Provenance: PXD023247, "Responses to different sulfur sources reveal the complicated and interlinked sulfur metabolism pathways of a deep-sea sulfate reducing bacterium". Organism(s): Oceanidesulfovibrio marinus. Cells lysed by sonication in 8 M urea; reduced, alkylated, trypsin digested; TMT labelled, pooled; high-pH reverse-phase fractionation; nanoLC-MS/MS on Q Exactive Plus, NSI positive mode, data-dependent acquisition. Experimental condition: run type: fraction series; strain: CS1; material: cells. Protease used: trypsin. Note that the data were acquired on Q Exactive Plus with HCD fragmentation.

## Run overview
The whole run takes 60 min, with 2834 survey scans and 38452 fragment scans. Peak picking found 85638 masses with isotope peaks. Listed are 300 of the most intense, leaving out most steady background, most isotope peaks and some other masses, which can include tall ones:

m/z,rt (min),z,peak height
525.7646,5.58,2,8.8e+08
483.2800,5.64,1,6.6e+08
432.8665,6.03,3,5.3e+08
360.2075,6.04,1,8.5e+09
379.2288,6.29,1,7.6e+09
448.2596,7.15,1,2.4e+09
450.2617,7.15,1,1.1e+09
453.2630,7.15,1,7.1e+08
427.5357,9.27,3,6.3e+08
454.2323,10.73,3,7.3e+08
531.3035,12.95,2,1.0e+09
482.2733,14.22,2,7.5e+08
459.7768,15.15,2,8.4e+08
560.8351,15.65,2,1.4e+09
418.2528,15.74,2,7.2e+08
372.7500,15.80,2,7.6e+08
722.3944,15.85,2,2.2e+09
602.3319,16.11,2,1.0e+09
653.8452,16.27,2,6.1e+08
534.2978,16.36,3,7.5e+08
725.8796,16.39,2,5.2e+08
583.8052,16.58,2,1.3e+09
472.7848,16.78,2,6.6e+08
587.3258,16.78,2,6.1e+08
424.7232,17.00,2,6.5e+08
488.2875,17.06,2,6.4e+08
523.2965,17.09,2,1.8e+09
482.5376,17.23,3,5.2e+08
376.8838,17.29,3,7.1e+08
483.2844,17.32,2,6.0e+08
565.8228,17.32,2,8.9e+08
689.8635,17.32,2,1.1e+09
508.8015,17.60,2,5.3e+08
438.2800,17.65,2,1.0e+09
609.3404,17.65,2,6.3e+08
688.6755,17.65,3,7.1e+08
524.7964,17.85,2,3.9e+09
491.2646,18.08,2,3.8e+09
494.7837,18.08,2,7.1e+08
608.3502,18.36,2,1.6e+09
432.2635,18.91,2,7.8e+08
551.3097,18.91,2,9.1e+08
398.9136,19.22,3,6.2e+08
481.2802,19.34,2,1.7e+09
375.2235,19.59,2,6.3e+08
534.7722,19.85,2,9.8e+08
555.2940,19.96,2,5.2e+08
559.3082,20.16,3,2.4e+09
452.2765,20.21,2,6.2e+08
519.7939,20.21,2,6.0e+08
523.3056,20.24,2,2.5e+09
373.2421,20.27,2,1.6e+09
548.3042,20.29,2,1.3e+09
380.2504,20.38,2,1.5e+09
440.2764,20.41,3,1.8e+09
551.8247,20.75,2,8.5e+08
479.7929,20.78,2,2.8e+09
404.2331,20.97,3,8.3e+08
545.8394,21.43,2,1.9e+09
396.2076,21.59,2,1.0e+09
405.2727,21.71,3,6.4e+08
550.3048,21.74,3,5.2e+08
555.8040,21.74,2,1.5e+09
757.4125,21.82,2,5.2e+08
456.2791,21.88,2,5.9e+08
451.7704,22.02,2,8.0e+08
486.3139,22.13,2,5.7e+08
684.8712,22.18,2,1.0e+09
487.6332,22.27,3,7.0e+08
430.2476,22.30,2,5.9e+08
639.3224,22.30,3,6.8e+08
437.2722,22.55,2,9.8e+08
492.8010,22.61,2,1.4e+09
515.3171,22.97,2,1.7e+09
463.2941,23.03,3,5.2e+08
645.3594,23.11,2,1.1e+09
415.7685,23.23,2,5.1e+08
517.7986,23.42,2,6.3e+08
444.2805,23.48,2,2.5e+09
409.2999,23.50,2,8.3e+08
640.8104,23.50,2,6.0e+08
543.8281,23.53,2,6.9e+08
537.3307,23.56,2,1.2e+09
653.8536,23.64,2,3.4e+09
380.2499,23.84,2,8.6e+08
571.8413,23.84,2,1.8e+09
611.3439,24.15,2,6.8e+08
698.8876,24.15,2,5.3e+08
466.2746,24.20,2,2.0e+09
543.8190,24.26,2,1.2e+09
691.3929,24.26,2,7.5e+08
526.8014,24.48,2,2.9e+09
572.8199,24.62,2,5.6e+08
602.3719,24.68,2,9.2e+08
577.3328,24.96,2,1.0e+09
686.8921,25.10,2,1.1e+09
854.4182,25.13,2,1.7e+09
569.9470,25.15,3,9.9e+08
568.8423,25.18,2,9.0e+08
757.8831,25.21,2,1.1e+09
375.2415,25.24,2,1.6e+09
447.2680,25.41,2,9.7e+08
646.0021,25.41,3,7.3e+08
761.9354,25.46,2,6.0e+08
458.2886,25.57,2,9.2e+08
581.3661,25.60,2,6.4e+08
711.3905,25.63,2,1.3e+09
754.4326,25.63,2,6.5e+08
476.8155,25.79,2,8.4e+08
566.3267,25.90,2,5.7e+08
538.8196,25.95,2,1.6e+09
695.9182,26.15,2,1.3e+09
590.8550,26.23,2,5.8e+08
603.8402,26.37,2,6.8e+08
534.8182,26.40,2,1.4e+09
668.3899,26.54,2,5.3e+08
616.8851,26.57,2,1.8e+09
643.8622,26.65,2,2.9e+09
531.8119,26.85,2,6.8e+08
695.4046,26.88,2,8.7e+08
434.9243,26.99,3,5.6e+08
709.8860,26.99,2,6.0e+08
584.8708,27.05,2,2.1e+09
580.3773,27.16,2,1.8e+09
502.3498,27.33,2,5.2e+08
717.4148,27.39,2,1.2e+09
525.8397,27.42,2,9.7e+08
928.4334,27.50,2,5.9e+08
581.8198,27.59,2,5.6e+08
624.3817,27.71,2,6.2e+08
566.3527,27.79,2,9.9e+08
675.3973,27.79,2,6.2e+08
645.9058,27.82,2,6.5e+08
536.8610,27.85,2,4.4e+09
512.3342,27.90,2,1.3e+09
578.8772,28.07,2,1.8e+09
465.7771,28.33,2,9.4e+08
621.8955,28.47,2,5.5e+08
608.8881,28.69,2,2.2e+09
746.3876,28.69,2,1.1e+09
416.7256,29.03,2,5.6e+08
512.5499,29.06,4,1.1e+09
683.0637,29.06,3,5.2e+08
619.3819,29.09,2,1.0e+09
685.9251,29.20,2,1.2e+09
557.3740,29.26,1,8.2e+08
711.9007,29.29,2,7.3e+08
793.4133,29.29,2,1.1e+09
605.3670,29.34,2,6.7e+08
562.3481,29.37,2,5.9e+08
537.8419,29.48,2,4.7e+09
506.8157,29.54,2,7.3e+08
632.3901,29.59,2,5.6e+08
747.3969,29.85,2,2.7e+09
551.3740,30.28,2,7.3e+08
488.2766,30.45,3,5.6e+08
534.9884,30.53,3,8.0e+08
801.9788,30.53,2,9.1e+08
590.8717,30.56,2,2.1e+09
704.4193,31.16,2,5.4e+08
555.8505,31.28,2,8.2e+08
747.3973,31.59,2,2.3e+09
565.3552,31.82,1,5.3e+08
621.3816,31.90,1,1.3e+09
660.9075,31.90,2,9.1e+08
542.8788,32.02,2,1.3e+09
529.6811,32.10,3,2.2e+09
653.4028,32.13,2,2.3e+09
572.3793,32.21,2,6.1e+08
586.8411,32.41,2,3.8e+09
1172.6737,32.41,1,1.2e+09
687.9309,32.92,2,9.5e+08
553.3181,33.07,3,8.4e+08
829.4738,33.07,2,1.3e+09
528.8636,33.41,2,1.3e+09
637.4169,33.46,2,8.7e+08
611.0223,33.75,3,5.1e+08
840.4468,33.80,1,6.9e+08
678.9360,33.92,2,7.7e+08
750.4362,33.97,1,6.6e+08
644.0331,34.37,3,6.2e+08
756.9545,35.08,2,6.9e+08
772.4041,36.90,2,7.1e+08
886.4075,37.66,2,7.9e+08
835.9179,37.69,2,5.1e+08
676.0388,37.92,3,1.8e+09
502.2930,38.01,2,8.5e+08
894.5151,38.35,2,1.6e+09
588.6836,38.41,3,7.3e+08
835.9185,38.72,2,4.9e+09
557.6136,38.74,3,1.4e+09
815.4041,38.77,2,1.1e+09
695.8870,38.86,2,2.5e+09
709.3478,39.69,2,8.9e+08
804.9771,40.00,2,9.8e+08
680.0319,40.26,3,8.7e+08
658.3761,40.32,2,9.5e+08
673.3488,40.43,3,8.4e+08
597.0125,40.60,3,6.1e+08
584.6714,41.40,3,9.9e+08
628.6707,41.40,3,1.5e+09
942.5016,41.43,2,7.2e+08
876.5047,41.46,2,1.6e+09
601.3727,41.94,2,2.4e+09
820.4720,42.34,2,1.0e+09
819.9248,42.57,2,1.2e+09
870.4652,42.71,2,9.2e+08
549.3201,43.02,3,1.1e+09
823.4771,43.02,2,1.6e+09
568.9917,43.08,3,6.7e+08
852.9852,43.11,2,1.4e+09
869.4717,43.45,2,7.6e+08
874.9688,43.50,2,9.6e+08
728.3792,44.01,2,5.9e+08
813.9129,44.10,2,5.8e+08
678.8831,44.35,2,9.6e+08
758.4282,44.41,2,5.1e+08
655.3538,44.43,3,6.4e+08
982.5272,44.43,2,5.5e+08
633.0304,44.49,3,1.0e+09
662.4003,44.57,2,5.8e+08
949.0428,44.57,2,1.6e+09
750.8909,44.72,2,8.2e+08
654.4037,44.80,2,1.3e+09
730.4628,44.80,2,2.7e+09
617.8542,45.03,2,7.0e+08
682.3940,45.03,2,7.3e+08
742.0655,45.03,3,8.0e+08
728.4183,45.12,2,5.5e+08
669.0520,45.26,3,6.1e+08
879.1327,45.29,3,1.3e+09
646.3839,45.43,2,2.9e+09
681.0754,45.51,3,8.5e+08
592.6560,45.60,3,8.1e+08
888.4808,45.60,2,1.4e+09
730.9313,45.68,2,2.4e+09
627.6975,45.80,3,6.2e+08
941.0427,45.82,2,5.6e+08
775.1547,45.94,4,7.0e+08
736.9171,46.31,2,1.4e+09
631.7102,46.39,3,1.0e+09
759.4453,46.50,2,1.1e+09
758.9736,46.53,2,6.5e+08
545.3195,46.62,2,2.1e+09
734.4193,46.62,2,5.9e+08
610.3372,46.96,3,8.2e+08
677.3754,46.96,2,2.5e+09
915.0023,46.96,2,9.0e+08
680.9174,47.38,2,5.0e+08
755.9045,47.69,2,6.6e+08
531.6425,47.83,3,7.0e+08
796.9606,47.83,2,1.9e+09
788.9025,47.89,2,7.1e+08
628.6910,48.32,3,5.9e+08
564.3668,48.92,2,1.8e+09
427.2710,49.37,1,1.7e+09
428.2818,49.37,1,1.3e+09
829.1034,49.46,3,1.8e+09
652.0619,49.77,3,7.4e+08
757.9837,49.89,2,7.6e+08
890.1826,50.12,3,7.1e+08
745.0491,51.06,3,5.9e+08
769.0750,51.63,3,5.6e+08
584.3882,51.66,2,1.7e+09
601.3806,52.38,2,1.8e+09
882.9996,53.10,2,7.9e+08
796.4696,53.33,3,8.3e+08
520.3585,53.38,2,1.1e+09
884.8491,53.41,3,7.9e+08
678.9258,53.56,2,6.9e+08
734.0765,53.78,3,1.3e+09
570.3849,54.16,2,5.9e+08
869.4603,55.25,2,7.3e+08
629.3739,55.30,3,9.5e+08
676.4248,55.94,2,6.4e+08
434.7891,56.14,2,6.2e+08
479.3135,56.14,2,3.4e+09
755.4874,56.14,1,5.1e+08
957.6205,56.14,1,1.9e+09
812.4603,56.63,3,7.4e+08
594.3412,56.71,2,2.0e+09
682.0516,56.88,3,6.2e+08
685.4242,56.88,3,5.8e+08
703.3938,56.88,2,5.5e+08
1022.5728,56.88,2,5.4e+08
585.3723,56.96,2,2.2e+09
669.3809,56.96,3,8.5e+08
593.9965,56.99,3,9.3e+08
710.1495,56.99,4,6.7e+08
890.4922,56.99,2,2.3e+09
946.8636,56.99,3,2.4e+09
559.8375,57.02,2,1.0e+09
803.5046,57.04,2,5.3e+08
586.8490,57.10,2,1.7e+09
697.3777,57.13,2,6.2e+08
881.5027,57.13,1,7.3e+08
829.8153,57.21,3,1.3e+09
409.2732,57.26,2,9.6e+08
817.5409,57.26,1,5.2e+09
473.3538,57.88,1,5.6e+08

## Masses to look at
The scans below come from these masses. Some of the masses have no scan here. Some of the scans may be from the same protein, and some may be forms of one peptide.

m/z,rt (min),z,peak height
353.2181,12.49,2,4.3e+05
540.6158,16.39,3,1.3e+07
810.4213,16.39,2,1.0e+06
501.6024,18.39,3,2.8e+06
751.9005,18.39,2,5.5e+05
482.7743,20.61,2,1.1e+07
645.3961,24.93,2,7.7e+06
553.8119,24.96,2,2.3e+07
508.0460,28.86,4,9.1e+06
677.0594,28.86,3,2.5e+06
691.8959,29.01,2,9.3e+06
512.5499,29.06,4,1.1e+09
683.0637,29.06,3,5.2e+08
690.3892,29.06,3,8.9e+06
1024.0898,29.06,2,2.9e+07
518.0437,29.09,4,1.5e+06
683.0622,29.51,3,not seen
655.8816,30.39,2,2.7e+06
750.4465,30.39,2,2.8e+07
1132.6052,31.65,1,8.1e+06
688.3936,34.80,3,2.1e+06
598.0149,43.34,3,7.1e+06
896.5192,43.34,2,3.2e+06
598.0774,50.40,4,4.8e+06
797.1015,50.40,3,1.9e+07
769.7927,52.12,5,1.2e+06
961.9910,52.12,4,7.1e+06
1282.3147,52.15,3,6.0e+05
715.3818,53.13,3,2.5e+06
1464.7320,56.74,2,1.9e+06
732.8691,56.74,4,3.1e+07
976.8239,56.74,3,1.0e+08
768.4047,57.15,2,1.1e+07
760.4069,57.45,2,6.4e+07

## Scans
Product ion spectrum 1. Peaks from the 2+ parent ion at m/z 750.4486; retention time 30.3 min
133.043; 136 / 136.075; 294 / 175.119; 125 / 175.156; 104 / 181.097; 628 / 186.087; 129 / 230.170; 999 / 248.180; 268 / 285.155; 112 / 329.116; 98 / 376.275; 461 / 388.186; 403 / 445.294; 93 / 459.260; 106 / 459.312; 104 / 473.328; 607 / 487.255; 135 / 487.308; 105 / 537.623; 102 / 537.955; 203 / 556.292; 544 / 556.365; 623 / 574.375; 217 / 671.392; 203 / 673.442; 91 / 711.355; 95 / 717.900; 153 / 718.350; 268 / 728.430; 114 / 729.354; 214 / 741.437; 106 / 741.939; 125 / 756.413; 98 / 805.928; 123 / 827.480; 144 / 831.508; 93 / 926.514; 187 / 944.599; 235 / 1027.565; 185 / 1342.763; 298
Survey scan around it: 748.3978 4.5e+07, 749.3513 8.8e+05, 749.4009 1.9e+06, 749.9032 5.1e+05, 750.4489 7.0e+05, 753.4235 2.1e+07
Rank 1: [TMT6plex]-PNDLSAVTPK[TMT6plex]
Match confidence: confident
Source protein: P22 coat protein-gene protein 5 (DQK91_08575, A0A6P1ZLJ1)
Labelled peaks: intact tag (230.170); y1 (376.275); y2 (473.328); b3 (556.292); y3-H2O (556.365); y3 (574.375); y4 (673.442); precursor-H2O²⁺ (741.437); precursor-NH3²⁺ (741.939); b5 (756.413); y6 (831.508); b7 (926.514); y7 (944.599); b8 (1027.565)

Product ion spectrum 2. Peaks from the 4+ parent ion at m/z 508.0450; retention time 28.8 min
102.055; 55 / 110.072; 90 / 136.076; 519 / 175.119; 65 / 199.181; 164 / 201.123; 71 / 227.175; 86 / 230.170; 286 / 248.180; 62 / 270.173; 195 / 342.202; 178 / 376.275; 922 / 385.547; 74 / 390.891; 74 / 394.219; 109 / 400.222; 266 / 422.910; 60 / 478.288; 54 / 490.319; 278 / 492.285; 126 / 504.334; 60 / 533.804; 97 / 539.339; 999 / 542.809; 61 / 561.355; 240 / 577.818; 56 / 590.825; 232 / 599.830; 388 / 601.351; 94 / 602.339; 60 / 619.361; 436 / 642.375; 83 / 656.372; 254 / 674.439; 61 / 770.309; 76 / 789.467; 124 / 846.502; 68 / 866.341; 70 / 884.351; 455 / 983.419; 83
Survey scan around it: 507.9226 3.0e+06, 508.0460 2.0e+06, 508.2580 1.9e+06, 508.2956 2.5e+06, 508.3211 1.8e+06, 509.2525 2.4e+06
Rank 1: [TMT6plex]-VLGD[Dehydrated]HLHTNLVENK[TMT6plex]
Match confidence: likely
Source protein: Glutamine synthetase (DQK91_03950, A0A6P1ZJN8), if the peptide is right
Labelled peaks: imm(E) (102.055); imm(H) (110.072); intact tag (230.170); int LVE (342.202); y1 (376.275); b9³⁺ (400.222); y2 (490.319); b7²⁺ (492.285); b8-H2O²⁺ (533.804); b8²⁺ (542.809); b9-H2O²⁺ (590.825); b9²⁺ (599.830); y3-H2O (601.351); y3-NH3 (602.339); y3 (619.361); b10²⁺ (656.372); b6 (846.502)

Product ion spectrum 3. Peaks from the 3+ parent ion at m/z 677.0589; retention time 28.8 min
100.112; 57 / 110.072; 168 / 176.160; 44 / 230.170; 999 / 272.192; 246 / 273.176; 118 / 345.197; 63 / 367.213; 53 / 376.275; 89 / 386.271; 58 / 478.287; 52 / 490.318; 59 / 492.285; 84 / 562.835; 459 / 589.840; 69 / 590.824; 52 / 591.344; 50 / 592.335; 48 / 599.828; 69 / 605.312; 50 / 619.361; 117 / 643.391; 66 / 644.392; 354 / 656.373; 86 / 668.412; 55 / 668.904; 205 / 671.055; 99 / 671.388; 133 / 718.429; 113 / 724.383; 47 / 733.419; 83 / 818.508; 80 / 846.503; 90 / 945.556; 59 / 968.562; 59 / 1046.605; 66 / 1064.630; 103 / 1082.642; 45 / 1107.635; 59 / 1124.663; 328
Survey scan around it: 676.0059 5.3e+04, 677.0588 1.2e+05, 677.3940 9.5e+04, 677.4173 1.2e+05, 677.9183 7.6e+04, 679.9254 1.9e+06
Rank 1: [TMT6plex]-VLGD[Dehydrated]HLHTNLVENK[TMT6plex]
Match confidence: probable
Source protein: Glutamine synthetase (DQK91_03950, A0A6P1ZJN8)
Labelled peaks: imm(H) (110.072); intact tag (230.170); b5²⁺ (367.213); y1 (376.275); y2 (490.318); b7²⁺ (492.285); b9-H2O²⁺ (590.824); y8²⁺ (592.335); b9²⁺ (599.828); y3 (619.361); b10²⁺ (656.373); precursor-H2O³⁺ (671.055); precursor-NH3³⁺ (671.388); y4 (718.429); b5 (733.419); a6 (818.508); b6 (846.503); y6 (945.556); y7 (1046.605)

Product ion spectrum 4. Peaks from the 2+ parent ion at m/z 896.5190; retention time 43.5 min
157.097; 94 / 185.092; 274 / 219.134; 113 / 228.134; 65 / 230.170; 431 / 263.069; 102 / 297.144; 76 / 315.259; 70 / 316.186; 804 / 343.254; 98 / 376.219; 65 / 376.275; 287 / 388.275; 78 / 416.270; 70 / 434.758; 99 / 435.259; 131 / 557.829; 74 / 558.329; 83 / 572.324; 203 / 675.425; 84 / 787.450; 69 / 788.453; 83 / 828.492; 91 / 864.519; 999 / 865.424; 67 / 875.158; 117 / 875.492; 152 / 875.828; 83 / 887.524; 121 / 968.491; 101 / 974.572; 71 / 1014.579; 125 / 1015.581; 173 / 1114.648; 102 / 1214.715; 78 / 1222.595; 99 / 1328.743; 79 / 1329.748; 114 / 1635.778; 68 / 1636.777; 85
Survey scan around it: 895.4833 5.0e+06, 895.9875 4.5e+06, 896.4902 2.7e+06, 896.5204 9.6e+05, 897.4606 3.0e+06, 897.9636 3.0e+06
Rank 1: [TMT6plex]-SVM[Oxidation]LAAGLEGIEK[TMT6plex]
Match confidence: likely
Source protein: Glutamine synthetase (DQK91_03950, A0A6P1ZJN8), if the peptide is right
Labelled peaks: intact tag (230.170); y1 (376.275); a2 (388.275); b2 (416.270); y4 (675.425); y5-NH3 (787.450); precursor-CH4SO²⁺ (864.519); b7 (875.492); precursor-H2O²⁺ (887.524); y7 (974.572)

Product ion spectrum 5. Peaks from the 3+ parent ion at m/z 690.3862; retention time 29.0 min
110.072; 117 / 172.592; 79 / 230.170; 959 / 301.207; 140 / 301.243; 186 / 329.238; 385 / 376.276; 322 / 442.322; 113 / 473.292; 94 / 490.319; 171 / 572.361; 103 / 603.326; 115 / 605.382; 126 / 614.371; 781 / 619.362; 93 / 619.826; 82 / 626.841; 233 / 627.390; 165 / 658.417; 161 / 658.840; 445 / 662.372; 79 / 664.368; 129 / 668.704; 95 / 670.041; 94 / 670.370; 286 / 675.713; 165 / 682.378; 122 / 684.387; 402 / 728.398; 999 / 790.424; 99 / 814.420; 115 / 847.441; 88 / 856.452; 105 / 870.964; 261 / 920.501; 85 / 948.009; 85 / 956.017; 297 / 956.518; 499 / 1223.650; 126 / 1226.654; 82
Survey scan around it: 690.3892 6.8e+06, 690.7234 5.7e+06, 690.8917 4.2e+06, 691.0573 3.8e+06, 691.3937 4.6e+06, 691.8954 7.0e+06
Rank 1: not identified

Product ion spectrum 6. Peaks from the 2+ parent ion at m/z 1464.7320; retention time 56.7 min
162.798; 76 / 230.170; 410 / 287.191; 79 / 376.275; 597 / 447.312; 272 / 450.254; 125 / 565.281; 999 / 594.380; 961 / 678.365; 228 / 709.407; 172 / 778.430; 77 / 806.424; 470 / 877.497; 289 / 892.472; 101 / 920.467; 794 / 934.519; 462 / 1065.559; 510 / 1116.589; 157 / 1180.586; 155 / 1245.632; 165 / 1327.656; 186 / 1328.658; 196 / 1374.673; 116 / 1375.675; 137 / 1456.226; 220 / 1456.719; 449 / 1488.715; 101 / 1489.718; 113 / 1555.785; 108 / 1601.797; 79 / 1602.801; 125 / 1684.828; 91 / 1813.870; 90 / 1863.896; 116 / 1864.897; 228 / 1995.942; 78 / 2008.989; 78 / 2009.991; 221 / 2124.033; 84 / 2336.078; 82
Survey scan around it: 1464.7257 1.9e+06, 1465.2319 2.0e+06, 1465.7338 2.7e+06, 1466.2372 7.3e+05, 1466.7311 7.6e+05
Rank 1: [TMT6plex]-GYDLQNPVEENIFDMGPADFAK[TMT6plex]
Match confidence: confident
Source protein: Glutamine synthetase (DQK91_03950, A0A6P1ZJN8)
Labelled peaks: intact tag (230.170); b1 (287.191); y1 (376.275); y2 (447.312); b2 (450.254); b3 (565.281); y3 (594.380); b4 (678.365); y4 (709.407); a5 (778.430); b5 (806.424); y6 (877.497); a6 (892.472); b6 (920.467); y7 (934.519); y8 (1065.559); b8 (1116.589); y9 (1180.586); b9 (1245.632); y10 (1327.656); y10 isotope (1328.658); b10 (1374.673); b10 isotope (1375.675); precursor-NH3²⁺ (1456.226); precursor-NH3²⁺ isotope (1456.719); b11 (1488.715); b11 isotope (1489.718); b12 (1601.797); b12 isotope (1602.801); b14 (1863.896); b14 isotope (1864.897); y16 (2008.989)

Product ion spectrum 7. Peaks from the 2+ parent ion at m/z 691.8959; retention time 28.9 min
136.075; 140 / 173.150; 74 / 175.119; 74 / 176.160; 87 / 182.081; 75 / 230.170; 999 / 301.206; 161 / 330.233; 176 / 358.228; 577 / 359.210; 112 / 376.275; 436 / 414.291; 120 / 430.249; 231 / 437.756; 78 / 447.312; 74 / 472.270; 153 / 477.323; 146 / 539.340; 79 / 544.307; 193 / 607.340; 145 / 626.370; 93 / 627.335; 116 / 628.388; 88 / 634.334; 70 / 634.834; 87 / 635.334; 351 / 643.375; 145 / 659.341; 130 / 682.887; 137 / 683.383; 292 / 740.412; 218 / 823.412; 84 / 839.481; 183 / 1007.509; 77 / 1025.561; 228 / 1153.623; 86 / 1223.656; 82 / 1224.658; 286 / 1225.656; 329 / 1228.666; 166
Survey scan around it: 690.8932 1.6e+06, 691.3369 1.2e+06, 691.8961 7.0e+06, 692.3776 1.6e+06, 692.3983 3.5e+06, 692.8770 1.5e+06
Rank 1: [TMT6plex]-QWVNSYK[TMT6plex]
Match confidence: confident
Source protein: Glutamine synthetase (DQK91_03950, A0A6P1ZJN8)
Labelled peaks: imm(Y) (136.075); intact tag (230.170); a1 (330.233); b1 (358.228); y1 (376.275); y2 (539.340); b2 (544.307); y3 (626.370); b3 (643.375); precursor-H2O²⁺ (682.887); precursor-NH3²⁺ (683.383); y4 (740.412); y5 (839.481); b6 (1007.509); y6 (1025.561)

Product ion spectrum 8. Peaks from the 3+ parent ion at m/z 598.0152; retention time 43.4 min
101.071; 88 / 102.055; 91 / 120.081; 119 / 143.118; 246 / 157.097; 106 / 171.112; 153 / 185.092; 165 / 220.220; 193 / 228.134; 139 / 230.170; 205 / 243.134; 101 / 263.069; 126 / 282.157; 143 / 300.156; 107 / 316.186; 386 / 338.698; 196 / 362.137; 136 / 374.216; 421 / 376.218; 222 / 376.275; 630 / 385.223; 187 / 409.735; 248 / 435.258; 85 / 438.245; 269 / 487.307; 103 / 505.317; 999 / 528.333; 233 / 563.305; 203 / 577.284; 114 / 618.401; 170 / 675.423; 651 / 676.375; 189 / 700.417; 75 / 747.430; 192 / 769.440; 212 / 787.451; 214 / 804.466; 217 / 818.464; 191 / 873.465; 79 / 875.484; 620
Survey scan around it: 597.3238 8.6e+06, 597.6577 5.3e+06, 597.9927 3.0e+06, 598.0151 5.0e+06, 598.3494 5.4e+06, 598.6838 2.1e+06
Rank 1: [TMT6plex]-SVM[Oxidation]LAAGLEGIEK[TMT6plex]
Match confidence: confident
Source protein: Glutamine synthetase (DQK91_03950, A0A6P1ZJN8)
Labelled peaks: imm(E) (102.055); int GL-CO (143.118); int GL (171.112); intact tag (230.170); int LE (243.134); int GLE (300.156); y1 (376.275); y2-H2O (487.307); y2 (505.317); b3 (563.305); y3 (618.401); y4 (675.423); b5 (747.430); y5 (804.466); b6 (818.464); b7 (875.484)

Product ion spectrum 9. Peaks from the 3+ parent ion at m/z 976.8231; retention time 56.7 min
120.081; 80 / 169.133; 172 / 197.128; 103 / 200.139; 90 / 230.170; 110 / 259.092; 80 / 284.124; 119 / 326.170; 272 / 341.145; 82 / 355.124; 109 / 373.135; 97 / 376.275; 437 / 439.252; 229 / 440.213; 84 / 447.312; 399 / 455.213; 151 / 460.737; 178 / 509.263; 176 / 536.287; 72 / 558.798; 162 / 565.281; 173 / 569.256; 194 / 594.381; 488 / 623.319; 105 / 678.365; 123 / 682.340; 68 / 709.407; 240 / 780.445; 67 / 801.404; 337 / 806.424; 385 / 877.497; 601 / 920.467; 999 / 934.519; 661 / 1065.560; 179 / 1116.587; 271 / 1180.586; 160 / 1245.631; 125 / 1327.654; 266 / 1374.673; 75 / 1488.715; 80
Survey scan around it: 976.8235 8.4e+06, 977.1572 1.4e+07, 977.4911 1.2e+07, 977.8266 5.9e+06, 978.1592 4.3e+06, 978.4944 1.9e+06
Same neutral mass as scan 6, at another charge and at about the same time. The peaks in common include scan 6's y2, y3, y4, y6, y7, y8, y9 and y10.
Rank 1: [TMT6plex]-GYDLQNPVEENIFDMGPADFAK[TMT6plex]
Match confidence: confident
Source protein: Glutamine synthetase (DQK91_03950, A0A6P1ZJN8)
Labelled peaks: imm(F) (120.081); int PV-CO (169.133); int PV (197.128); intact tag (230.170); int EE (259.092); int PAD (284.124); int PVE (326.170); int GPAD (341.145); int EEN-H2O (355.124); int EEN (373.135); y1 (376.275); y6²⁺ (439.252); int NPVE (440.213); y2 (447.312); int PVEE (455.213); b3 (565.281); int PVEEN (569.256); y3 (594.381); b4 (678.365); int PVEENI (682.340); y4 (709.407); y5 (780.445); b5 (806.424); y6 (877.497); b6 (920.467); y7 (934.519); y8 (1065.560); b8 (1116.587); y9 (1180.586); b9 (1245.631); y10 (1327.654); b10 (1374.673); b11 (1488.715)

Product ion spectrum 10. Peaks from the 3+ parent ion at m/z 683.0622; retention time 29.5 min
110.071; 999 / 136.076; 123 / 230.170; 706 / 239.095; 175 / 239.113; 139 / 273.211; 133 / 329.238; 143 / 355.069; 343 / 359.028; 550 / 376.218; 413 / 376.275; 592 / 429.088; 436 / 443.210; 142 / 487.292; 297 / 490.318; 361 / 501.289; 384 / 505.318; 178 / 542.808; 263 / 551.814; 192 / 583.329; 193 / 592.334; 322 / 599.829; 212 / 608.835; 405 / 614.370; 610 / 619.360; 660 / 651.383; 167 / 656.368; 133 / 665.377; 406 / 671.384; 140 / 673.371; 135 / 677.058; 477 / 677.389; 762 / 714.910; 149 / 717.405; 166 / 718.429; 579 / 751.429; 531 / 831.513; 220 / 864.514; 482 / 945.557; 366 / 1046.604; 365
Relative to scan 3, the neutral mass is about 18.01 Da heavier. The peaks in common include that scan's y1, y2, y3, y4, y6, y7 and y8²⁺. Moved by the same mass, divided by the ion's charge: that scan's b5 to 751.429, b5²⁺ to 376.218, b6 to 864.514, b7²⁺ to 501.289, b9²⁺ to 608.835.
Rank 1: [TMT6plex]-VLGDHLHTNLVENK[TMT6plex]
Match confidence: confident
Source protein: Glutamine synthetase (DQK91_03950, A0A6P1ZJN8)
Labelled peaks: imm(H) (110.071); intact tag (230.170); int HT (239.113); b1 (329.238); b5²⁺ (376.218); y1 (376.275); y2 (490.318); b7²⁺ (501.289); b8-H2O²⁺ (542.808); b8²⁺ (551.814); y8-H2O²⁺ (583.329); y8²⁺ (592.334); b9-H2O²⁺ (599.829); b9²⁺ (608.835); b4 (614.370); y3 (619.360); b10-H2O²⁺ (656.368); b10²⁺ (665.377); precursor-H2O³⁺ (677.058); precursor-NH3³⁺ (677.389); b11²⁺ (714.910); y10²⁺ (717.405); y4 (718.429); b5 (751.429); y5 (831.513); b6 (864.514); y6 (945.557); y7 (1046.604)

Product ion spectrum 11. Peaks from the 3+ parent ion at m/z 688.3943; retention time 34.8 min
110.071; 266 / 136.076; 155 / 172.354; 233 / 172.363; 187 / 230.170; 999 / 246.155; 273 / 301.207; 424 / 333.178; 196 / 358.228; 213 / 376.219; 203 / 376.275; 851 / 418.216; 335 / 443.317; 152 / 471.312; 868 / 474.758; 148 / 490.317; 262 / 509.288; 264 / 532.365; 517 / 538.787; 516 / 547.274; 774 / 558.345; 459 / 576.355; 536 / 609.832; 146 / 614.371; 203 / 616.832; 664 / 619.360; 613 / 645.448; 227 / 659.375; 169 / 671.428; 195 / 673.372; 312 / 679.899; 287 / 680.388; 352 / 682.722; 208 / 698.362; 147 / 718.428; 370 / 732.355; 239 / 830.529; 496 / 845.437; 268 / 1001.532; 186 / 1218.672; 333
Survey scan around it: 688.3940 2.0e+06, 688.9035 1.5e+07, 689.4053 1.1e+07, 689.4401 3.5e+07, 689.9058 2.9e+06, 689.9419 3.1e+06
Relative to scan 10, this peptide measures about 16.00 Da heavier. The peaks in common include that scan's b4, b5²⁺, y1, y2, y3 and y4. Moved by the same mass, divided by the ion's charge: that scan's b7²⁺ to 509.288, b9²⁺ to 616.832, b10²⁺ to 673.372.
Rank 1: [TMT6plex]-VLGDHLH[Oxidation]TNLVENK[TMT6plex]
Match confidence: likely
Source protein: Glutamine synthetase (DQK91_03950, A0A6P1ZJN8), if the peptide is right
Labelled peaks: imm(H) (110.071); intact tag (230.170); b5²⁺ (376.219); y1 (376.275); y2 (490.317); b7²⁺ (509.288); b4 (614.371); b9²⁺ (616.832); y3 (619.360); b10²⁺ (673.372); precursor-NH3³⁺ (682.722); y4 (718.428)

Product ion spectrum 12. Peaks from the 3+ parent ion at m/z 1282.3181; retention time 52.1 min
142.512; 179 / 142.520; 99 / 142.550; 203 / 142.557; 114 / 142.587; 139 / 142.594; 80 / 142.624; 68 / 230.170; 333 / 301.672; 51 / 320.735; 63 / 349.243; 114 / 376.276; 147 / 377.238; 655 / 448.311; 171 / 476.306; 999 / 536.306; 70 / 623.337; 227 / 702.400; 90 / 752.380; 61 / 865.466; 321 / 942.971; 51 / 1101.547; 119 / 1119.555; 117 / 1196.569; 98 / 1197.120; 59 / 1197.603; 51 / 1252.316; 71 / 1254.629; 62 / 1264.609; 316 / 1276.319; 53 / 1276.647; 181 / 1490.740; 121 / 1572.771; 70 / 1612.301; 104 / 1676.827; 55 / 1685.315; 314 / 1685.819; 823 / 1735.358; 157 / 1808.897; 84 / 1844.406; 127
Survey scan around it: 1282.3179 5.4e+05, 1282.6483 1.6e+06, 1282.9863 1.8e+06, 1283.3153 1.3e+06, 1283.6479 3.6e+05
Rank 1: [TMT6plex]-FVPEYAQC[Carbamidomethyl]VEQFRPVSQQLLSEDLESC[Carbamidomethyl]K[TMT6plex]
Match confidence: probable
Source protein: Uncharacterized protein (E8L03_02355, A0ABX6NE17)
Labelled peaks: intact tag (230.170); a1 (349.243); y1 (376.276); b1 (377.238); a2 (448.311); b2 (476.306); y2 (536.306); y3 (623.337); b4 (702.400); y4 (752.380); b5 (865.466); y8 (1196.569); y18²⁺ (1197.120); precursor-H2O³⁺ (1276.319); precursor-NH3³⁺ (1276.647); b23²⁺ (1490.740); y26²⁺ (1685.315); y26²⁺ isotope (1685.819)

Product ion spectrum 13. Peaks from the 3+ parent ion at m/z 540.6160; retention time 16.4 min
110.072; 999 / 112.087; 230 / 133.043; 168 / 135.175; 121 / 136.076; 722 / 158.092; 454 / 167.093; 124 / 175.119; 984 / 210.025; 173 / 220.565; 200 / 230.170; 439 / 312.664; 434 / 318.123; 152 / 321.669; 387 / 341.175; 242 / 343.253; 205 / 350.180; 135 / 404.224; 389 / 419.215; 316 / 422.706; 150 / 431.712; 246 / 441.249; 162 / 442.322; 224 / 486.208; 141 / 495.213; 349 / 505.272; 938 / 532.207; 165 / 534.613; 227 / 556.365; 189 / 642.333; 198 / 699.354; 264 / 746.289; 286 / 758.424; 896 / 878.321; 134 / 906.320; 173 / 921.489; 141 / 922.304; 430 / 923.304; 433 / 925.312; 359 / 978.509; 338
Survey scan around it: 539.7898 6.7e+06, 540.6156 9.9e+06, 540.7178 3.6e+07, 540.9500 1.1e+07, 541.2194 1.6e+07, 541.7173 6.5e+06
Rank 1: [TMT6plex]-LVNSDYGHTAASR
Match confidence: confident
Source protein: P22 coat protein-gene protein 5 (DQK91_08575, A0A6P1ZLJ1)
Labelled peaks: imm(H) (110.072); imm(R-NH3) (112.087); imm(Y) (136.076); y1-NH3 (158.092); y1 (175.119); intact tag (230.170); y6-H2O²⁺ (312.664); y6²⁺ (321.669); y7-H2O²⁺ (341.175); b1 (343.253); y7²⁺ (350.180); y4 (404.224); y8-H2O²⁺ (422.706); y8²⁺ (431.712); b2 (442.322); y5 (505.272); precursor-H2O³⁺ (534.613); b3 (556.365); y6 (642.333); y7 (699.354); b5 (758.424); b6 (921.489); b7 (978.509)

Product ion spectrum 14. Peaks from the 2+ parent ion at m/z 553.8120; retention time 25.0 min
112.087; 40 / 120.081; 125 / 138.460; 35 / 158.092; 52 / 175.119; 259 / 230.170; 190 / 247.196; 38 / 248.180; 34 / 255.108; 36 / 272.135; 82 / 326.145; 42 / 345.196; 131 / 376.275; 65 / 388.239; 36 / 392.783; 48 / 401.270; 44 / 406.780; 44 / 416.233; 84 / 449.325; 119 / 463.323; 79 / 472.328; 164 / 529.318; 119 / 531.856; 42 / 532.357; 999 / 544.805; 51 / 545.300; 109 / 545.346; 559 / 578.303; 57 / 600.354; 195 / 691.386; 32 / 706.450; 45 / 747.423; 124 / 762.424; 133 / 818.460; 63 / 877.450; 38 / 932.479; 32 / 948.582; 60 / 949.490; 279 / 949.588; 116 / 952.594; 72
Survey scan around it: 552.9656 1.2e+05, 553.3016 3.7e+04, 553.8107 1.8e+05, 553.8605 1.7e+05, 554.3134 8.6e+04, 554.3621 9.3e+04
Rank 1: [TMT6plex]-DAIAFANR
Match confidence: confident
Source protein: P22 coat protein-gene protein 5 (DQK91_08575, A0A6P1ZLJ1)
Labelled peaks: imm(R-NH3) (112.087); imm(F) (120.081); y1-NH3 (158.092); y1 (175.119); intact tag (230.170); y2-NH3 (272.135); b1 (345.196); a2 (388.239); b2 (416.233); b3 (529.318); precursor-H2O²⁺ (544.805); precursor-NH3²⁺ (545.300); y5 (578.303); b4 (600.354); y6 (691.386); b5 (747.423); y7 (762.424); b6 (818.460)

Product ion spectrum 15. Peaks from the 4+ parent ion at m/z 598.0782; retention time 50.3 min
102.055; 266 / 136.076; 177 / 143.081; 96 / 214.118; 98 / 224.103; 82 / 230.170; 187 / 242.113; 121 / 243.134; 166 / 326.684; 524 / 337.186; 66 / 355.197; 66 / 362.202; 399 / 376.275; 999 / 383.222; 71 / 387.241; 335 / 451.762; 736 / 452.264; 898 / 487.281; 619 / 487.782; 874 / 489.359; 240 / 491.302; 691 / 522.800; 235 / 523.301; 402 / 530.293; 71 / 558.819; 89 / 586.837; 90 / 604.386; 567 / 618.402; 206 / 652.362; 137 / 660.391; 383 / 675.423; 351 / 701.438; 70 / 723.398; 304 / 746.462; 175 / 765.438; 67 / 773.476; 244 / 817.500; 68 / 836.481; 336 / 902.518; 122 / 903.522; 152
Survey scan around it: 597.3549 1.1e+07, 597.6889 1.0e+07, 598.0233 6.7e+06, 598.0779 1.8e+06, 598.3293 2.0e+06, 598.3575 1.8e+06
Rank 1: [TMT6plex]-HGIDALPGSLYEAAM[Oxidation]ELK[TMT6plex]
Match confidence: probable
Source protein: Glutamine synthetase (DQK91_03950, A0A6P1ZJN8)
Labelled peaks: imm(E) (102.055); imm(Y) (136.076); int PGS-H2O (224.103); intact tag (230.170); int PGS (242.113); b4²⁺ (326.684); int LPGS (355.197); b5²⁺ (362.202); y1 (376.275); y4²⁺ (383.222); y2 (489.359); b9-H2O²⁺ (530.293); b10-H2O²⁺ (586.837); y3 (618.402); b4 (652.362); y4-CH4SO (701.438); b5 (723.398); y4 (765.438); b6 (836.481)

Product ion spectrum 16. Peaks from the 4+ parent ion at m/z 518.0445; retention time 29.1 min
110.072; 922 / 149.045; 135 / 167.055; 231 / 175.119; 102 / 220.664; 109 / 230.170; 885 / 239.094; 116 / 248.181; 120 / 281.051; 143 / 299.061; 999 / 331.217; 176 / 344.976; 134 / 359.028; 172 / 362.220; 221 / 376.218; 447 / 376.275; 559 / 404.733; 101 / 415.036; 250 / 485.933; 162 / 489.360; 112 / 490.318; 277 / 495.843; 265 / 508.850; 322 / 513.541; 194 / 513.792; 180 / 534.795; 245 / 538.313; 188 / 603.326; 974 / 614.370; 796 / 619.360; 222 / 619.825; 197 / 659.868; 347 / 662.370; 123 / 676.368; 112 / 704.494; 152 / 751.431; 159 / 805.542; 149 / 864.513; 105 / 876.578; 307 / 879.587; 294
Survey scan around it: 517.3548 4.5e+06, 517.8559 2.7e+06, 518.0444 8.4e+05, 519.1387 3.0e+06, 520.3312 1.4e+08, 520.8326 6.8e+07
Rank 1: no peptide assigned

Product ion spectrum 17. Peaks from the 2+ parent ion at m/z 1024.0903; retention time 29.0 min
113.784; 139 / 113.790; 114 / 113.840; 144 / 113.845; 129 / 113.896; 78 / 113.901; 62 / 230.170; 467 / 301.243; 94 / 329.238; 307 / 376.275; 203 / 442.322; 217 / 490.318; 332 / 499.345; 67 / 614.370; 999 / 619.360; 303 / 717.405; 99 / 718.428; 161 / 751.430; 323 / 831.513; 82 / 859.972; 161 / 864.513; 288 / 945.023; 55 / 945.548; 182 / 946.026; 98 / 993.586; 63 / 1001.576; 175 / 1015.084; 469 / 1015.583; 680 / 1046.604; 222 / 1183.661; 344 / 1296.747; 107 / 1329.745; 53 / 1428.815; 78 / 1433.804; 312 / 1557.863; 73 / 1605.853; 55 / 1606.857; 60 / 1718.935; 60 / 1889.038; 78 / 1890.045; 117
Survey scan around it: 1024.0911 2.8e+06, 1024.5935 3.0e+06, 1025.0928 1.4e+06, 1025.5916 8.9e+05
The same neutral mass as scan 10, at another charge and at about the same time. The peaks in common include that scan's y1, y2, y3, y4, y5, y6, y7 and y10²⁺.
Rank 1: [TMT6plex]-VLGDHLHTNLVENK[TMT6plex]
Match confidence: confident
Source protein: Glutamine synthetase (DQK91_03950, A0A6P1ZJN8)
Labelled peaks: intact tag (230.170); a1 (301.243); b1 (329.238); y1 (376.275); b2 (442.322); y2 (490.318); b3 (499.345); b4 (614.370); y3 (619.360); y10²⁺ (717.405); y4 (718.428); b5 (751.430); y5 (831.513); y13²⁺ (859.972); b6 (864.513); y6 (945.548); b7 (1001.576); precursor-H2O²⁺ (1015.084); precursor-NH3²⁺ (1015.583); y7 (1046.604); y8 (1183.661); y9 (1296.747); b10 (1329.745); b11 (1428.815); y10 (1433.804); b12 (1557.863); y12 (1605.853); y12 isotope (1606.857); y13 (1718.935)

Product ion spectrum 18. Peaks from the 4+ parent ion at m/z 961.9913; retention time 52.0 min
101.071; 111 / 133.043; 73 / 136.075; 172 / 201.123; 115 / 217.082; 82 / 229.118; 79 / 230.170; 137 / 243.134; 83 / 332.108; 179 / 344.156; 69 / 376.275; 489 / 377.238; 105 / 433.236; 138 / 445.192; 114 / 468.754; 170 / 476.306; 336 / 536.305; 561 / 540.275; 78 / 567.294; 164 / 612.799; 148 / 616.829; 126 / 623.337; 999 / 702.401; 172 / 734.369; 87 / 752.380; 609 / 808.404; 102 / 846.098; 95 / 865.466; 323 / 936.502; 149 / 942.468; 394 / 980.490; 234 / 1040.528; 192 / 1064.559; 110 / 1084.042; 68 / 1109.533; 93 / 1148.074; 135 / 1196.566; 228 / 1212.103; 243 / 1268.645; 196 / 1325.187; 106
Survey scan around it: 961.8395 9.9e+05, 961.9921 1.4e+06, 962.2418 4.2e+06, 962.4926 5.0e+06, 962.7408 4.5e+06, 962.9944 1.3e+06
The same neutral mass as scan 12, at another charge and at about the same time. The peaks in common include scan 12's b2, b4, b5, y1, y2, y3, y4 and y8.
Rank 1: [TMT6plex]-FVPEYAQC[Carbamidomethyl]VEQFRPVSQQLLSEDLESC[Carbamidomethyl]K[TMT6plex]
Match confidence: confident
Source protein: Uncharacterized protein (E8L03_02355, A0ABX6NE17)
Labelled peaks: imm(Q) (101.071); imm(C(cam)) (133.043); imm(Y) (136.075); int LS (201.123); int SE (217.082); int VE (229.118); intact tag (230.170); int LE (243.134); int SED (332.108); int SQQ (344.156); y1 (376.275); b1 (377.238); y5²⁺ (433.236); int LSED (445.192); b2 (476.306); y2 (536.305); int PVSQQ (540.275); y3 (623.337); b4 (702.401); y4-H2O (734.369); y4 (752.380); b5 (865.466); b6 (936.502); b13²⁺ (942.468); y6 (980.490); b15²⁺ (1040.528); b7 (1064.559); b16²⁺ (1084.042); y7 (1109.533); b17²⁺ (1148.074); y8 (1196.566); b18²⁺ (1212.103); b19²⁺ (1268.645); b20²⁺ (1325.187)

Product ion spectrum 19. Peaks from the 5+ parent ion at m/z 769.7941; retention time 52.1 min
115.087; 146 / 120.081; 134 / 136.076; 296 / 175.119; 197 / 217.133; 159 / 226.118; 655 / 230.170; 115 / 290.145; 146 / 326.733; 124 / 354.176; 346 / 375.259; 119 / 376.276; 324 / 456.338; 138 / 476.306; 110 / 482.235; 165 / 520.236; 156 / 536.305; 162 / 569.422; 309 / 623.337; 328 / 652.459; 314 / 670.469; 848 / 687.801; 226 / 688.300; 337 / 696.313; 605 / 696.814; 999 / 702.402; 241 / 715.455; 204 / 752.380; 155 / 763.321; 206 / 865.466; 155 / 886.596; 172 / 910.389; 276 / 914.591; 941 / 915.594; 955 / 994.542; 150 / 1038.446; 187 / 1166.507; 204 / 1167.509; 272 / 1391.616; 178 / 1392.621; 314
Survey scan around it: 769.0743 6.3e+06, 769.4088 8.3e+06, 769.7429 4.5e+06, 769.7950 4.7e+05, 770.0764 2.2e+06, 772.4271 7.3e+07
Same neutral mass as scan 12, at another charge and at about the same time. Recurring here: that scan's b2, b4, b5, y1, y2, y3 and y4.
Rank 1: [TMT6plex]-FVPEYAQC[Carbamidomethyl]VEQFRPVSQQLLSEDLESC[Carbamidomethyl]K[TMT6plex]
Match confidence: probable
Source protein: Uncharacterized protein (E8L03_02355, A0ABX6NE17)
Labelled peaks: imm(F) (120.081); imm(Y) (136.076); intact tag (230.170); y1 (376.276); b2 (476.306); y6-NH3²⁺ (482.235); y2 (536.305); y3 (623.337); b4 (702.402); y4 (752.380); b5 (865.466)

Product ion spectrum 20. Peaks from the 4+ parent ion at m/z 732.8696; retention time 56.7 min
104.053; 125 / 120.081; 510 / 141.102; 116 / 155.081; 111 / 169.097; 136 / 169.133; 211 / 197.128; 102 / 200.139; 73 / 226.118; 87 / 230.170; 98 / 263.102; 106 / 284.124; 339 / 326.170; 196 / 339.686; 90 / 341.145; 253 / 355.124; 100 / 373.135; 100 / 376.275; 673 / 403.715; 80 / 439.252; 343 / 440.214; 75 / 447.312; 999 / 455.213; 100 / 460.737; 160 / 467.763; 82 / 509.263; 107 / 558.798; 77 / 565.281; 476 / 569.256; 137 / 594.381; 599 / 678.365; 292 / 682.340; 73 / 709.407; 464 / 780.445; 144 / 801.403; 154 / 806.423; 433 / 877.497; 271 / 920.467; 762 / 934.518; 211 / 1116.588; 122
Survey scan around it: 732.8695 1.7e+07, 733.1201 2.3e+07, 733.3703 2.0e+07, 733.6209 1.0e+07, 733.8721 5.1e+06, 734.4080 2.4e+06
Same neutral mass as scan 6, at another charge and at about the same time. The peaks in common include scan 6's b6, b8, y1, y2, y3, y4, y6 and y7.
Rank 1: [TMT6plex]-GYDLQNPVEENIFDMGPADFAK[TMT6plex]
Match confidence: confident
Source protein: Glutamine synthetase (DQK91_03950, A0A6P1ZJN8)
Labelled peaks: imm(M) (104.053); imm(F) (120.081); int PA-CO (141.102); int GP (155.081); int PA (169.097); int PV-CO (169.133); int PV (197.128); int GPA (226.118); intact tag (230.170); int FD (263.102); int PAD (284.124); int PVE (326.170); int GPAD (341.145); int EEN-H2O (355.124); int EEN (373.135); y1 (376.275); y6²⁺ (439.252); int NPVE (440.214); y2 (447.312); int PVEE (455.213); y7²⁺ (467.763); b3 (565.281); int PVEEN (569.256); y3 (594.381); b4 (678.365); int PVEENI (682.340); y4 (709.407); y5 (780.445); b5 (806.423); y6 (877.497); b6 (920.467); y7 (934.518); b8 (1116.588)

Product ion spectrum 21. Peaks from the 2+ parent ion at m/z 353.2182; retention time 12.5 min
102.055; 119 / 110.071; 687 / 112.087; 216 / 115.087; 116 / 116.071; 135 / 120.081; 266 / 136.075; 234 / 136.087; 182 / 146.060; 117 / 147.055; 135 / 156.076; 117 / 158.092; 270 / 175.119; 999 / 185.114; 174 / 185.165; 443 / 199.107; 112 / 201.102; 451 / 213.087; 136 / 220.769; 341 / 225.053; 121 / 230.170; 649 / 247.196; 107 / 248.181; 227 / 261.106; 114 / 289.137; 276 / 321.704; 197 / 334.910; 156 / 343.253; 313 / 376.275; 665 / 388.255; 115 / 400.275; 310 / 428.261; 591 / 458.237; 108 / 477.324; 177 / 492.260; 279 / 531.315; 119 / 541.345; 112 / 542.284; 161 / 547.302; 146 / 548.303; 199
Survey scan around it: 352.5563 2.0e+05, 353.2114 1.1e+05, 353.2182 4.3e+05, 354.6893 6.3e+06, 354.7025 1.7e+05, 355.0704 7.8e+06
Rank 1: no reliable match

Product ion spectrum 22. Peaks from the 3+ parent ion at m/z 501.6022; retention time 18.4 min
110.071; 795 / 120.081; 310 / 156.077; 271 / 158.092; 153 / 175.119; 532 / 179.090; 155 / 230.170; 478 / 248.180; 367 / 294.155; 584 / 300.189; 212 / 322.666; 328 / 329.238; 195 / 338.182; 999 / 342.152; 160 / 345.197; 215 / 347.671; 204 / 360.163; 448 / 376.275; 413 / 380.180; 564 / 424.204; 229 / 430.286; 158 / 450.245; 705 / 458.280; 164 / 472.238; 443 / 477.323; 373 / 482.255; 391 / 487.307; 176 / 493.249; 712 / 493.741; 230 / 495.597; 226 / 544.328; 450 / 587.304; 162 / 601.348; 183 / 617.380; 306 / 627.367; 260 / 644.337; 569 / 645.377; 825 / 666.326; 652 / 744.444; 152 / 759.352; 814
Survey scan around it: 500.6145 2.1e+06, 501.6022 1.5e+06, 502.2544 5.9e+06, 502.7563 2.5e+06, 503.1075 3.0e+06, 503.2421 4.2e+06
Rank 1: [TMT6plex]-HDPNADFTK[TMT6plex]
Match confidence: probable
Source protein: Uncharacterized protein (E8L03_02355, A0ABX6NE17)
Labelled peaks: imm(H) (110.071); imm(F) (120.081); intact tag (230.170); y1 (376.275); y2 (477.323); b2 (482.255); precursor-H2O³⁺ (495.597)

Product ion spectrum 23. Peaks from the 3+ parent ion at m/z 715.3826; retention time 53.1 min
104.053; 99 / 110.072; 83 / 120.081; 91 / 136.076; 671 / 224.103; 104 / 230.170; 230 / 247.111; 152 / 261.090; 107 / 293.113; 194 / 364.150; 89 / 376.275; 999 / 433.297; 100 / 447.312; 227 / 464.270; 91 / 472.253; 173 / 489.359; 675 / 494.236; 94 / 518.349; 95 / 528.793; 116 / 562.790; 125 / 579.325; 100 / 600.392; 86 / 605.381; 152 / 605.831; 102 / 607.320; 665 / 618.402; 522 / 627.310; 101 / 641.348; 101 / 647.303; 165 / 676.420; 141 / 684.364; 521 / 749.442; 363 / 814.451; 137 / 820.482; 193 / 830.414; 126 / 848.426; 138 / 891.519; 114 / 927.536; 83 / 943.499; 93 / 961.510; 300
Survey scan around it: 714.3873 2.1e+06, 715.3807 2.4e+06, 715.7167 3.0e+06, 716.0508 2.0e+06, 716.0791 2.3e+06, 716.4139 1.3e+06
Compared with scan 15, the neutral mass is about 245.16 Da lighter. The peaks in common include that scan's y1, y2 and y3.
Rank 1: HGIDALPGSLYEAAMELK[TMT6plex]
Match confidence: confident
Source protein: Glutamine synthetase (DQK91_03950, A0A6P1ZJN8)
Labelled peaks: imm(M) (104.053); imm(H) (110.072); imm(Y) (136.076); intact tag (230.170); int ME (261.090); int YE (293.113); int YEA (364.150); y1 (376.275); b10-H2O²⁺ (472.253); y2 (489.359); b5 (494.236); b11²⁺ (562.790); a6 (579.325); y3-H2O (600.392); b6 (607.320); y3 (618.402); b12²⁺ (627.310); int PGSLYE (647.303); y4 (749.442); y5 (820.482); b9-H2O (830.414); b9 (848.426); y6 (891.519); b10-H2O (943.499); b10 (961.510)

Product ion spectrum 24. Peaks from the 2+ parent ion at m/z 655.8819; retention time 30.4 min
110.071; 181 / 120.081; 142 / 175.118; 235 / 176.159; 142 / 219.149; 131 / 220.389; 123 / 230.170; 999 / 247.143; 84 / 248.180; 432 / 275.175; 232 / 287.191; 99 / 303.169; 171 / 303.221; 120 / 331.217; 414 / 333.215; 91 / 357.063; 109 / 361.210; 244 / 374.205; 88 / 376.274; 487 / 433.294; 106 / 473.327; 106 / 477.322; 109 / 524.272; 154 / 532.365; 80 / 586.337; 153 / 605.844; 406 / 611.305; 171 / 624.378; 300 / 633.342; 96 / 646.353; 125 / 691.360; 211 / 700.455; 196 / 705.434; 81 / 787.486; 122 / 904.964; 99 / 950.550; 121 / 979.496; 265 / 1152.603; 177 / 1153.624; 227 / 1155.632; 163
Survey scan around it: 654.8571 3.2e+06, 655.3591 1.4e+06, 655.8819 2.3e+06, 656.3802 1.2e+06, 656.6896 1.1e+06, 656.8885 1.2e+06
Rank 1: [TMT6plex]-MYSPNLK[TMT6plex]
Match confidence: confident
Source protein: Uncharacterized protein (E8L03_02355, A0ABX6NE17)
Labelled peaks: intact tag (230.170); a1 (333.215); b1 (361.210); y1 (376.274); b2 (524.272); b3 (611.305); y4 (700.455); y5 (787.486); y6 (950.550)

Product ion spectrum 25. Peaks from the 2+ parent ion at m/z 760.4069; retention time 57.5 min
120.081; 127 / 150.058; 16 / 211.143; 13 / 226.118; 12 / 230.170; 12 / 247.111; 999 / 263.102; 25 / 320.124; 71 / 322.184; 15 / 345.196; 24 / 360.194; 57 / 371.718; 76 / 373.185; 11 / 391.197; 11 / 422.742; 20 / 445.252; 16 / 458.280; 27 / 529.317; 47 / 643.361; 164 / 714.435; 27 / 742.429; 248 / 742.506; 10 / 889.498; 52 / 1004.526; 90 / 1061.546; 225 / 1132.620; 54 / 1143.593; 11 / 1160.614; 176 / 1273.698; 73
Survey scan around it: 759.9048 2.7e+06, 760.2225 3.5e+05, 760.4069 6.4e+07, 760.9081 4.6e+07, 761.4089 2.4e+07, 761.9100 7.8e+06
Rank 1: [TMT6plex]-DLANVFDGVIPM
Match confidence: confident
Source protein: P22 coat protein-gene protein 5 (DQK91_08575, A0A6P1ZLJ1)
Labelled peaks: imm(F) (120.081); y1 (150.058); int IP (211.143); intact tag (230.170); y2 (247.111); int FD (263.102); int FDG (320.124); b1 (345.196); y3 (360.194); b2 (458.280); b3 (529.317); b4 (643.361); a5 (714.435); b5 (742.429); b6 (889.498); b7 (1004.526); b8 (1061.546); a9 (1132.620); b9-NH3 (1143.593); b9 (1160.614); b10 (1273.698)

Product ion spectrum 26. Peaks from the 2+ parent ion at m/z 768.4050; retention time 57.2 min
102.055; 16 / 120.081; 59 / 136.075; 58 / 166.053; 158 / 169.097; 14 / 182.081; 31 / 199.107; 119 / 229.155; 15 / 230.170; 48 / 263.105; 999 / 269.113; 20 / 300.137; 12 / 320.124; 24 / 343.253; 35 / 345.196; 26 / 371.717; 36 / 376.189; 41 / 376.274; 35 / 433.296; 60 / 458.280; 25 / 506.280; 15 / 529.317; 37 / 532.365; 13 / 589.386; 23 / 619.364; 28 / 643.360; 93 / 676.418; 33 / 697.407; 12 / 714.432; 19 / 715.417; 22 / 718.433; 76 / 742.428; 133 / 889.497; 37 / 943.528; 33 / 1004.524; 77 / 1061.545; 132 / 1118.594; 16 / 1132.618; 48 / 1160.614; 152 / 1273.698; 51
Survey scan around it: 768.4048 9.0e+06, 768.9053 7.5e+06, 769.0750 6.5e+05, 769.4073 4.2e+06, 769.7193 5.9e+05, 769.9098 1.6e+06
Relative to scan 25, this peptide measures about 16.00 Da heavier. Recurring here: that scan's b3, b4, b5, b6, b7, b8, b9 and b10. Moved by the same mass: that scan's y1 to 166.053, y2 to 263.105, y3 to 376.189.
Rank 1: [TMT6plex]-DLANVFDGVIPM[Oxidation]
Match confidence: confident
Source protein: P22 coat protein-gene protein 5 (DQK91_08575, A0A6P1ZLJ1)
Labelled peaks: y1-CH4SO (102.055); imm(F) (120.081); y1 (166.053); y2-CH4SO (199.107); intact tag (230.170); y2 (263.105); int FDG (320.124); b1 (345.196); y3 (376.189); b2 (458.280); b3 (529.317); b4 (643.360); a5 (714.432); b5 (742.428); b6 (889.497); b7 (1004.524); b8 (1061.545); a9 (1132.618); b9 (1160.614); b10 (1273.698)

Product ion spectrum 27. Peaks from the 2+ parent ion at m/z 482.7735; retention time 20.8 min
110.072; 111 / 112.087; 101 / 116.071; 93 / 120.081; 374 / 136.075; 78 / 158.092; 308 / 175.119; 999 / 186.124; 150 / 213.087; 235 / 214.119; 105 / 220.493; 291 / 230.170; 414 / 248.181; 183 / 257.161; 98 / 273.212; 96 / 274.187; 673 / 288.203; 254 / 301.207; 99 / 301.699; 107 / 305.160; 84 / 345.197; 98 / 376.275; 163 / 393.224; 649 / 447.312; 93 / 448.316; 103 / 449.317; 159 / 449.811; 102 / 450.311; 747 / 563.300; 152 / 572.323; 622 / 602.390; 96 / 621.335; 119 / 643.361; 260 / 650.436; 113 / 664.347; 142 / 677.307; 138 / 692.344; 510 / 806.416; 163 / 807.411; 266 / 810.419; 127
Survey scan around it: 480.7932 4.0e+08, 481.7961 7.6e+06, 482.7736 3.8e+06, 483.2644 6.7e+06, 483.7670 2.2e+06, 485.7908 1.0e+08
Rank 1: [TMT6plex]-AVGDAFR
Match confidence: probable
Source protein: TPM domain-containing protein (DQK91_00080, A0A6P1ZPB2)
Labelled peaks: imm(R-NH3) (112.087); imm(F) (120.081); y1-NH3 (158.092); y1 (175.119); intact tag (230.170); a1 (273.212); b1 (301.207); y2-NH3 (305.160); y3 (393.224); b4 (572.323); b5 (643.361); y6 (664.347)

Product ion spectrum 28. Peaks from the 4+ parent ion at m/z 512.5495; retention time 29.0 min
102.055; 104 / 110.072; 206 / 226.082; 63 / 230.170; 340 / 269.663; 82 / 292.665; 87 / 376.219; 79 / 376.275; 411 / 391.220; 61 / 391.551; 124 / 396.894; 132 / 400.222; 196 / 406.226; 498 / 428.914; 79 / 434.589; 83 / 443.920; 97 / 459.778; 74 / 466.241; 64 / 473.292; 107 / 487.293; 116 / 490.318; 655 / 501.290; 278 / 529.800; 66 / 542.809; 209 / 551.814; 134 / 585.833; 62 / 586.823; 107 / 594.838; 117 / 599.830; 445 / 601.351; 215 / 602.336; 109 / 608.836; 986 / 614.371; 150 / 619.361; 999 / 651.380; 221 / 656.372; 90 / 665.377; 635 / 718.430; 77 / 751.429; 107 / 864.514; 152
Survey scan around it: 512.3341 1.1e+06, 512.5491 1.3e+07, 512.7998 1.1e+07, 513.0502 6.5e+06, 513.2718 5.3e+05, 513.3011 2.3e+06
Same neutral mass as scan 17, in a different charge state and at about the same time. Shared peaks include that scan's b4, b5, b6, y1, y2, y3 and y4.
Rank 1: [TMT6plex]-VLGDHLHTNLVENK[TMT6plex]
Match confidence: confident
Source protein: Glutamine synthetase (DQK91_03950, A0A6P1ZJN8)
Labelled peaks: imm(E) (102.055); imm(H) (110.072); intact tag (230.170); b5²⁺ (376.219); y1 (376.275); b9³⁺ (406.226); b10³⁺ (443.920); int LHTN (466.241); y2-NH3 (473.292); y2 (490.318); b7²⁺ (501.290); b8-H2O²⁺ (542.809); b8²⁺ (551.814); b9-H2O²⁺ (599.830); y3-H2O (601.351); y3-NH3 (602.336); b9²⁺ (608.836); b4 (614.371); y3 (619.361); b10-H2O²⁺ (656.372); b10²⁺ (665.377); y4 (718.430); b5 (751.429); b6 (864.514)

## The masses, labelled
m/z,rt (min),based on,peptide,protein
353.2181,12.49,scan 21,unknown,-
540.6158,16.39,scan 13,[TMT6plex]-LVNSDYGHTAASR,P22 coat protein-gene protein 5 (A0A6P1ZLJ1)
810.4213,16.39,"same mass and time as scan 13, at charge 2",[TMT6plex]-LVNSDYGHTAASR,P22 coat protein-gene protein 5 (A0A6P1ZLJ1)
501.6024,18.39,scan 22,[TMT6plex]-HDPNADFTK[TMT6plex],Uncharacterized protein (A0ABX6NE17)
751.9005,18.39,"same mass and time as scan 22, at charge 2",[TMT6plex]-HDPNADFTK[TMT6plex],Uncharacterized protein (A0ABX6NE17)
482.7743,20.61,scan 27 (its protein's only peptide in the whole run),[TMT6plex]-AVGDAFR,TPM domain-containing protein (A0A6P1ZPB2) (rests on one peptide)
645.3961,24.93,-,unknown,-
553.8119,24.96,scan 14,[TMT6plex]-DAIAFANR,P22 coat protein-gene protein 5 (A0A6P1ZLJ1)
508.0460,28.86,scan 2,[TMT6plex]-VLGD[Dehydrated]HLHTNLVENK[TMT6plex] (uncertain),"Glutamine synthetase (A0A6P1ZJN8), if the peptide is right"
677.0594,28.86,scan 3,[TMT6plex]-VLGD[Dehydrated]HLHTNLVENK[TMT6plex],Glutamine synthetase (A0A6P1ZJN8)
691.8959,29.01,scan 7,[TMT6plex]-QWVNSYK[TMT6plex],Glutamine synthetase (A0A6P1ZJN8)
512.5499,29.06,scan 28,[TMT6plex]-VLGDHLHTNLVENK[TMT6plex],Glutamine synthetase (A0A6P1ZJN8)
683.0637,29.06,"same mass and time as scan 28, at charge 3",[TMT6plex]-VLGDHLHTNLVENK[TMT6plex],Glutamine synthetase (A0A6P1ZJN8)
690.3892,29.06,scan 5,unknown,-
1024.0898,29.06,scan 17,[TMT6plex]-VLGDHLHTNLVENK[TMT6plex],Glutamine synthetase (A0A6P1ZJN8)
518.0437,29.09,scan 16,unknown,-
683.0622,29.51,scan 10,[TMT6plex]-VLGDHLHTNLVENK[TMT6plex],Glutamine synthetase (A0A6P1ZJN8)
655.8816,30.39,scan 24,[TMT6plex]-MYSPNLK[TMT6plex],Uncharacterized protein (A0ABX6NE17)
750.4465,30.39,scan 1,[TMT6plex]-PNDLSAVTPK[TMT6plex],P22 coat protein-gene protein 5 (A0A6P1ZLJ1)
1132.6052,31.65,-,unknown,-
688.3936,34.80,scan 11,[TMT6plex]-VLGDHLH[Oxidation]TNLVENK[TMT6plex] (uncertain),"Glutamine synthetase (A0A6P1ZJN8), if the peptide is right"
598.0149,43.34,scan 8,[TMT6plex]-SVM[Oxidation]LAAGLEGIEK[TMT6plex],Glutamine synthetase (A0A6P1ZJN8)
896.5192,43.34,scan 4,[TMT6plex]-SVM[Oxidation]LAAGLEGIEK[TMT6plex] (uncertain),"Glutamine synthetase (A0A6P1ZJN8), if the peptide is right"
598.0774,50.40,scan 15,[TMT6plex]-HGIDALPGSLYEAAM[Oxidation]ELK[TMT6plex],Glutamine synthetase (A0A6P1ZJN8)
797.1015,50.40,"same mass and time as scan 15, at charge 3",[TMT6plex]-HGIDALPGSLYEAAM[Oxidation]ELK[TMT6plex],Glutamine synthetase (A0A6P1ZJN8)
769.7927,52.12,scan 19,[TMT6plex]-FVPEYAQC[Carbamidomethyl]VEQFRPVSQQLLSEDLESC[Carbamidomethyl]K[TMT6plex],Uncharacterized protein (A0ABX6NE17)
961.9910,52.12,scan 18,[TMT6plex]-FVPEYAQC[Carbamidomethyl]VEQFRPVSQQLLSEDLESC[Carbamidomethyl]K[TMT6plex],Uncharacterized protein (A0ABX6NE17)
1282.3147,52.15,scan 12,[TMT6plex]-FVPEYAQC[Carbamidomethyl]VEQFRPVSQQLLSEDLESC[Carbamidomethyl]K[TMT6plex],Uncharacterized protein (A0ABX6NE17)
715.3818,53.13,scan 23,HGIDALPGSLYEAAMELK[TMT6plex],Glutamine synthetase (A0A6P1ZJN8)
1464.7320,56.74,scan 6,[TMT6plex]-GYDLQNPVEENIFDMGPADFAK[TMT6plex],Glutamine synthetase (A0A6P1ZJN8)
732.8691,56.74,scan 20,[TMT6plex]-GYDLQNPVEENIFDMGPADFAK[TMT6plex],Glutamine synthetase (A0A6P1ZJN8)
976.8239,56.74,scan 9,[TMT6plex]-GYDLQNPVEENIFDMGPADFAK[TMT6plex],Glutamine synthetase (A0A6P1ZJN8)
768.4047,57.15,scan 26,[TMT6plex]-DLANVFDGVIPM[Oxidation],P22 coat protein-gene protein 5 (A0A6P1ZLJ1)
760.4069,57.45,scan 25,[TMT6plex]-DLANVFDGVIPM,P22 coat protein-gene protein 5 (A0A6P1ZLJ1)

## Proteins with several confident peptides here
- Scans 1, 13, 14, 25 and 26: 4 peptides of P22 coat protein-gene protein 5 (DQK91_08575, A0A6P1ZLJ1). These scans cover residues 2-11, 29-41, 93-104 and 318-325 of its 384 residues.
- Scans 3, 6, 7, 8, 9, 10, 15, 17, 20, 23 and 28: 5 peptides of Glutamine synthetase (DQK91_03950, A0A6P1ZJN8). These scans cover residues 292-298, 352-404 and 412-425 of its 448 residues. Scans 2, 4 and 11 may belong here too.
- Scans 12, 18, 19, 22 and 24: 3 peptides of Uncharacterized protein (E8L03_02355, A0ABX6NE17). These scans cover residues 78-86, 210-216 and 218-245 of its 278 residues.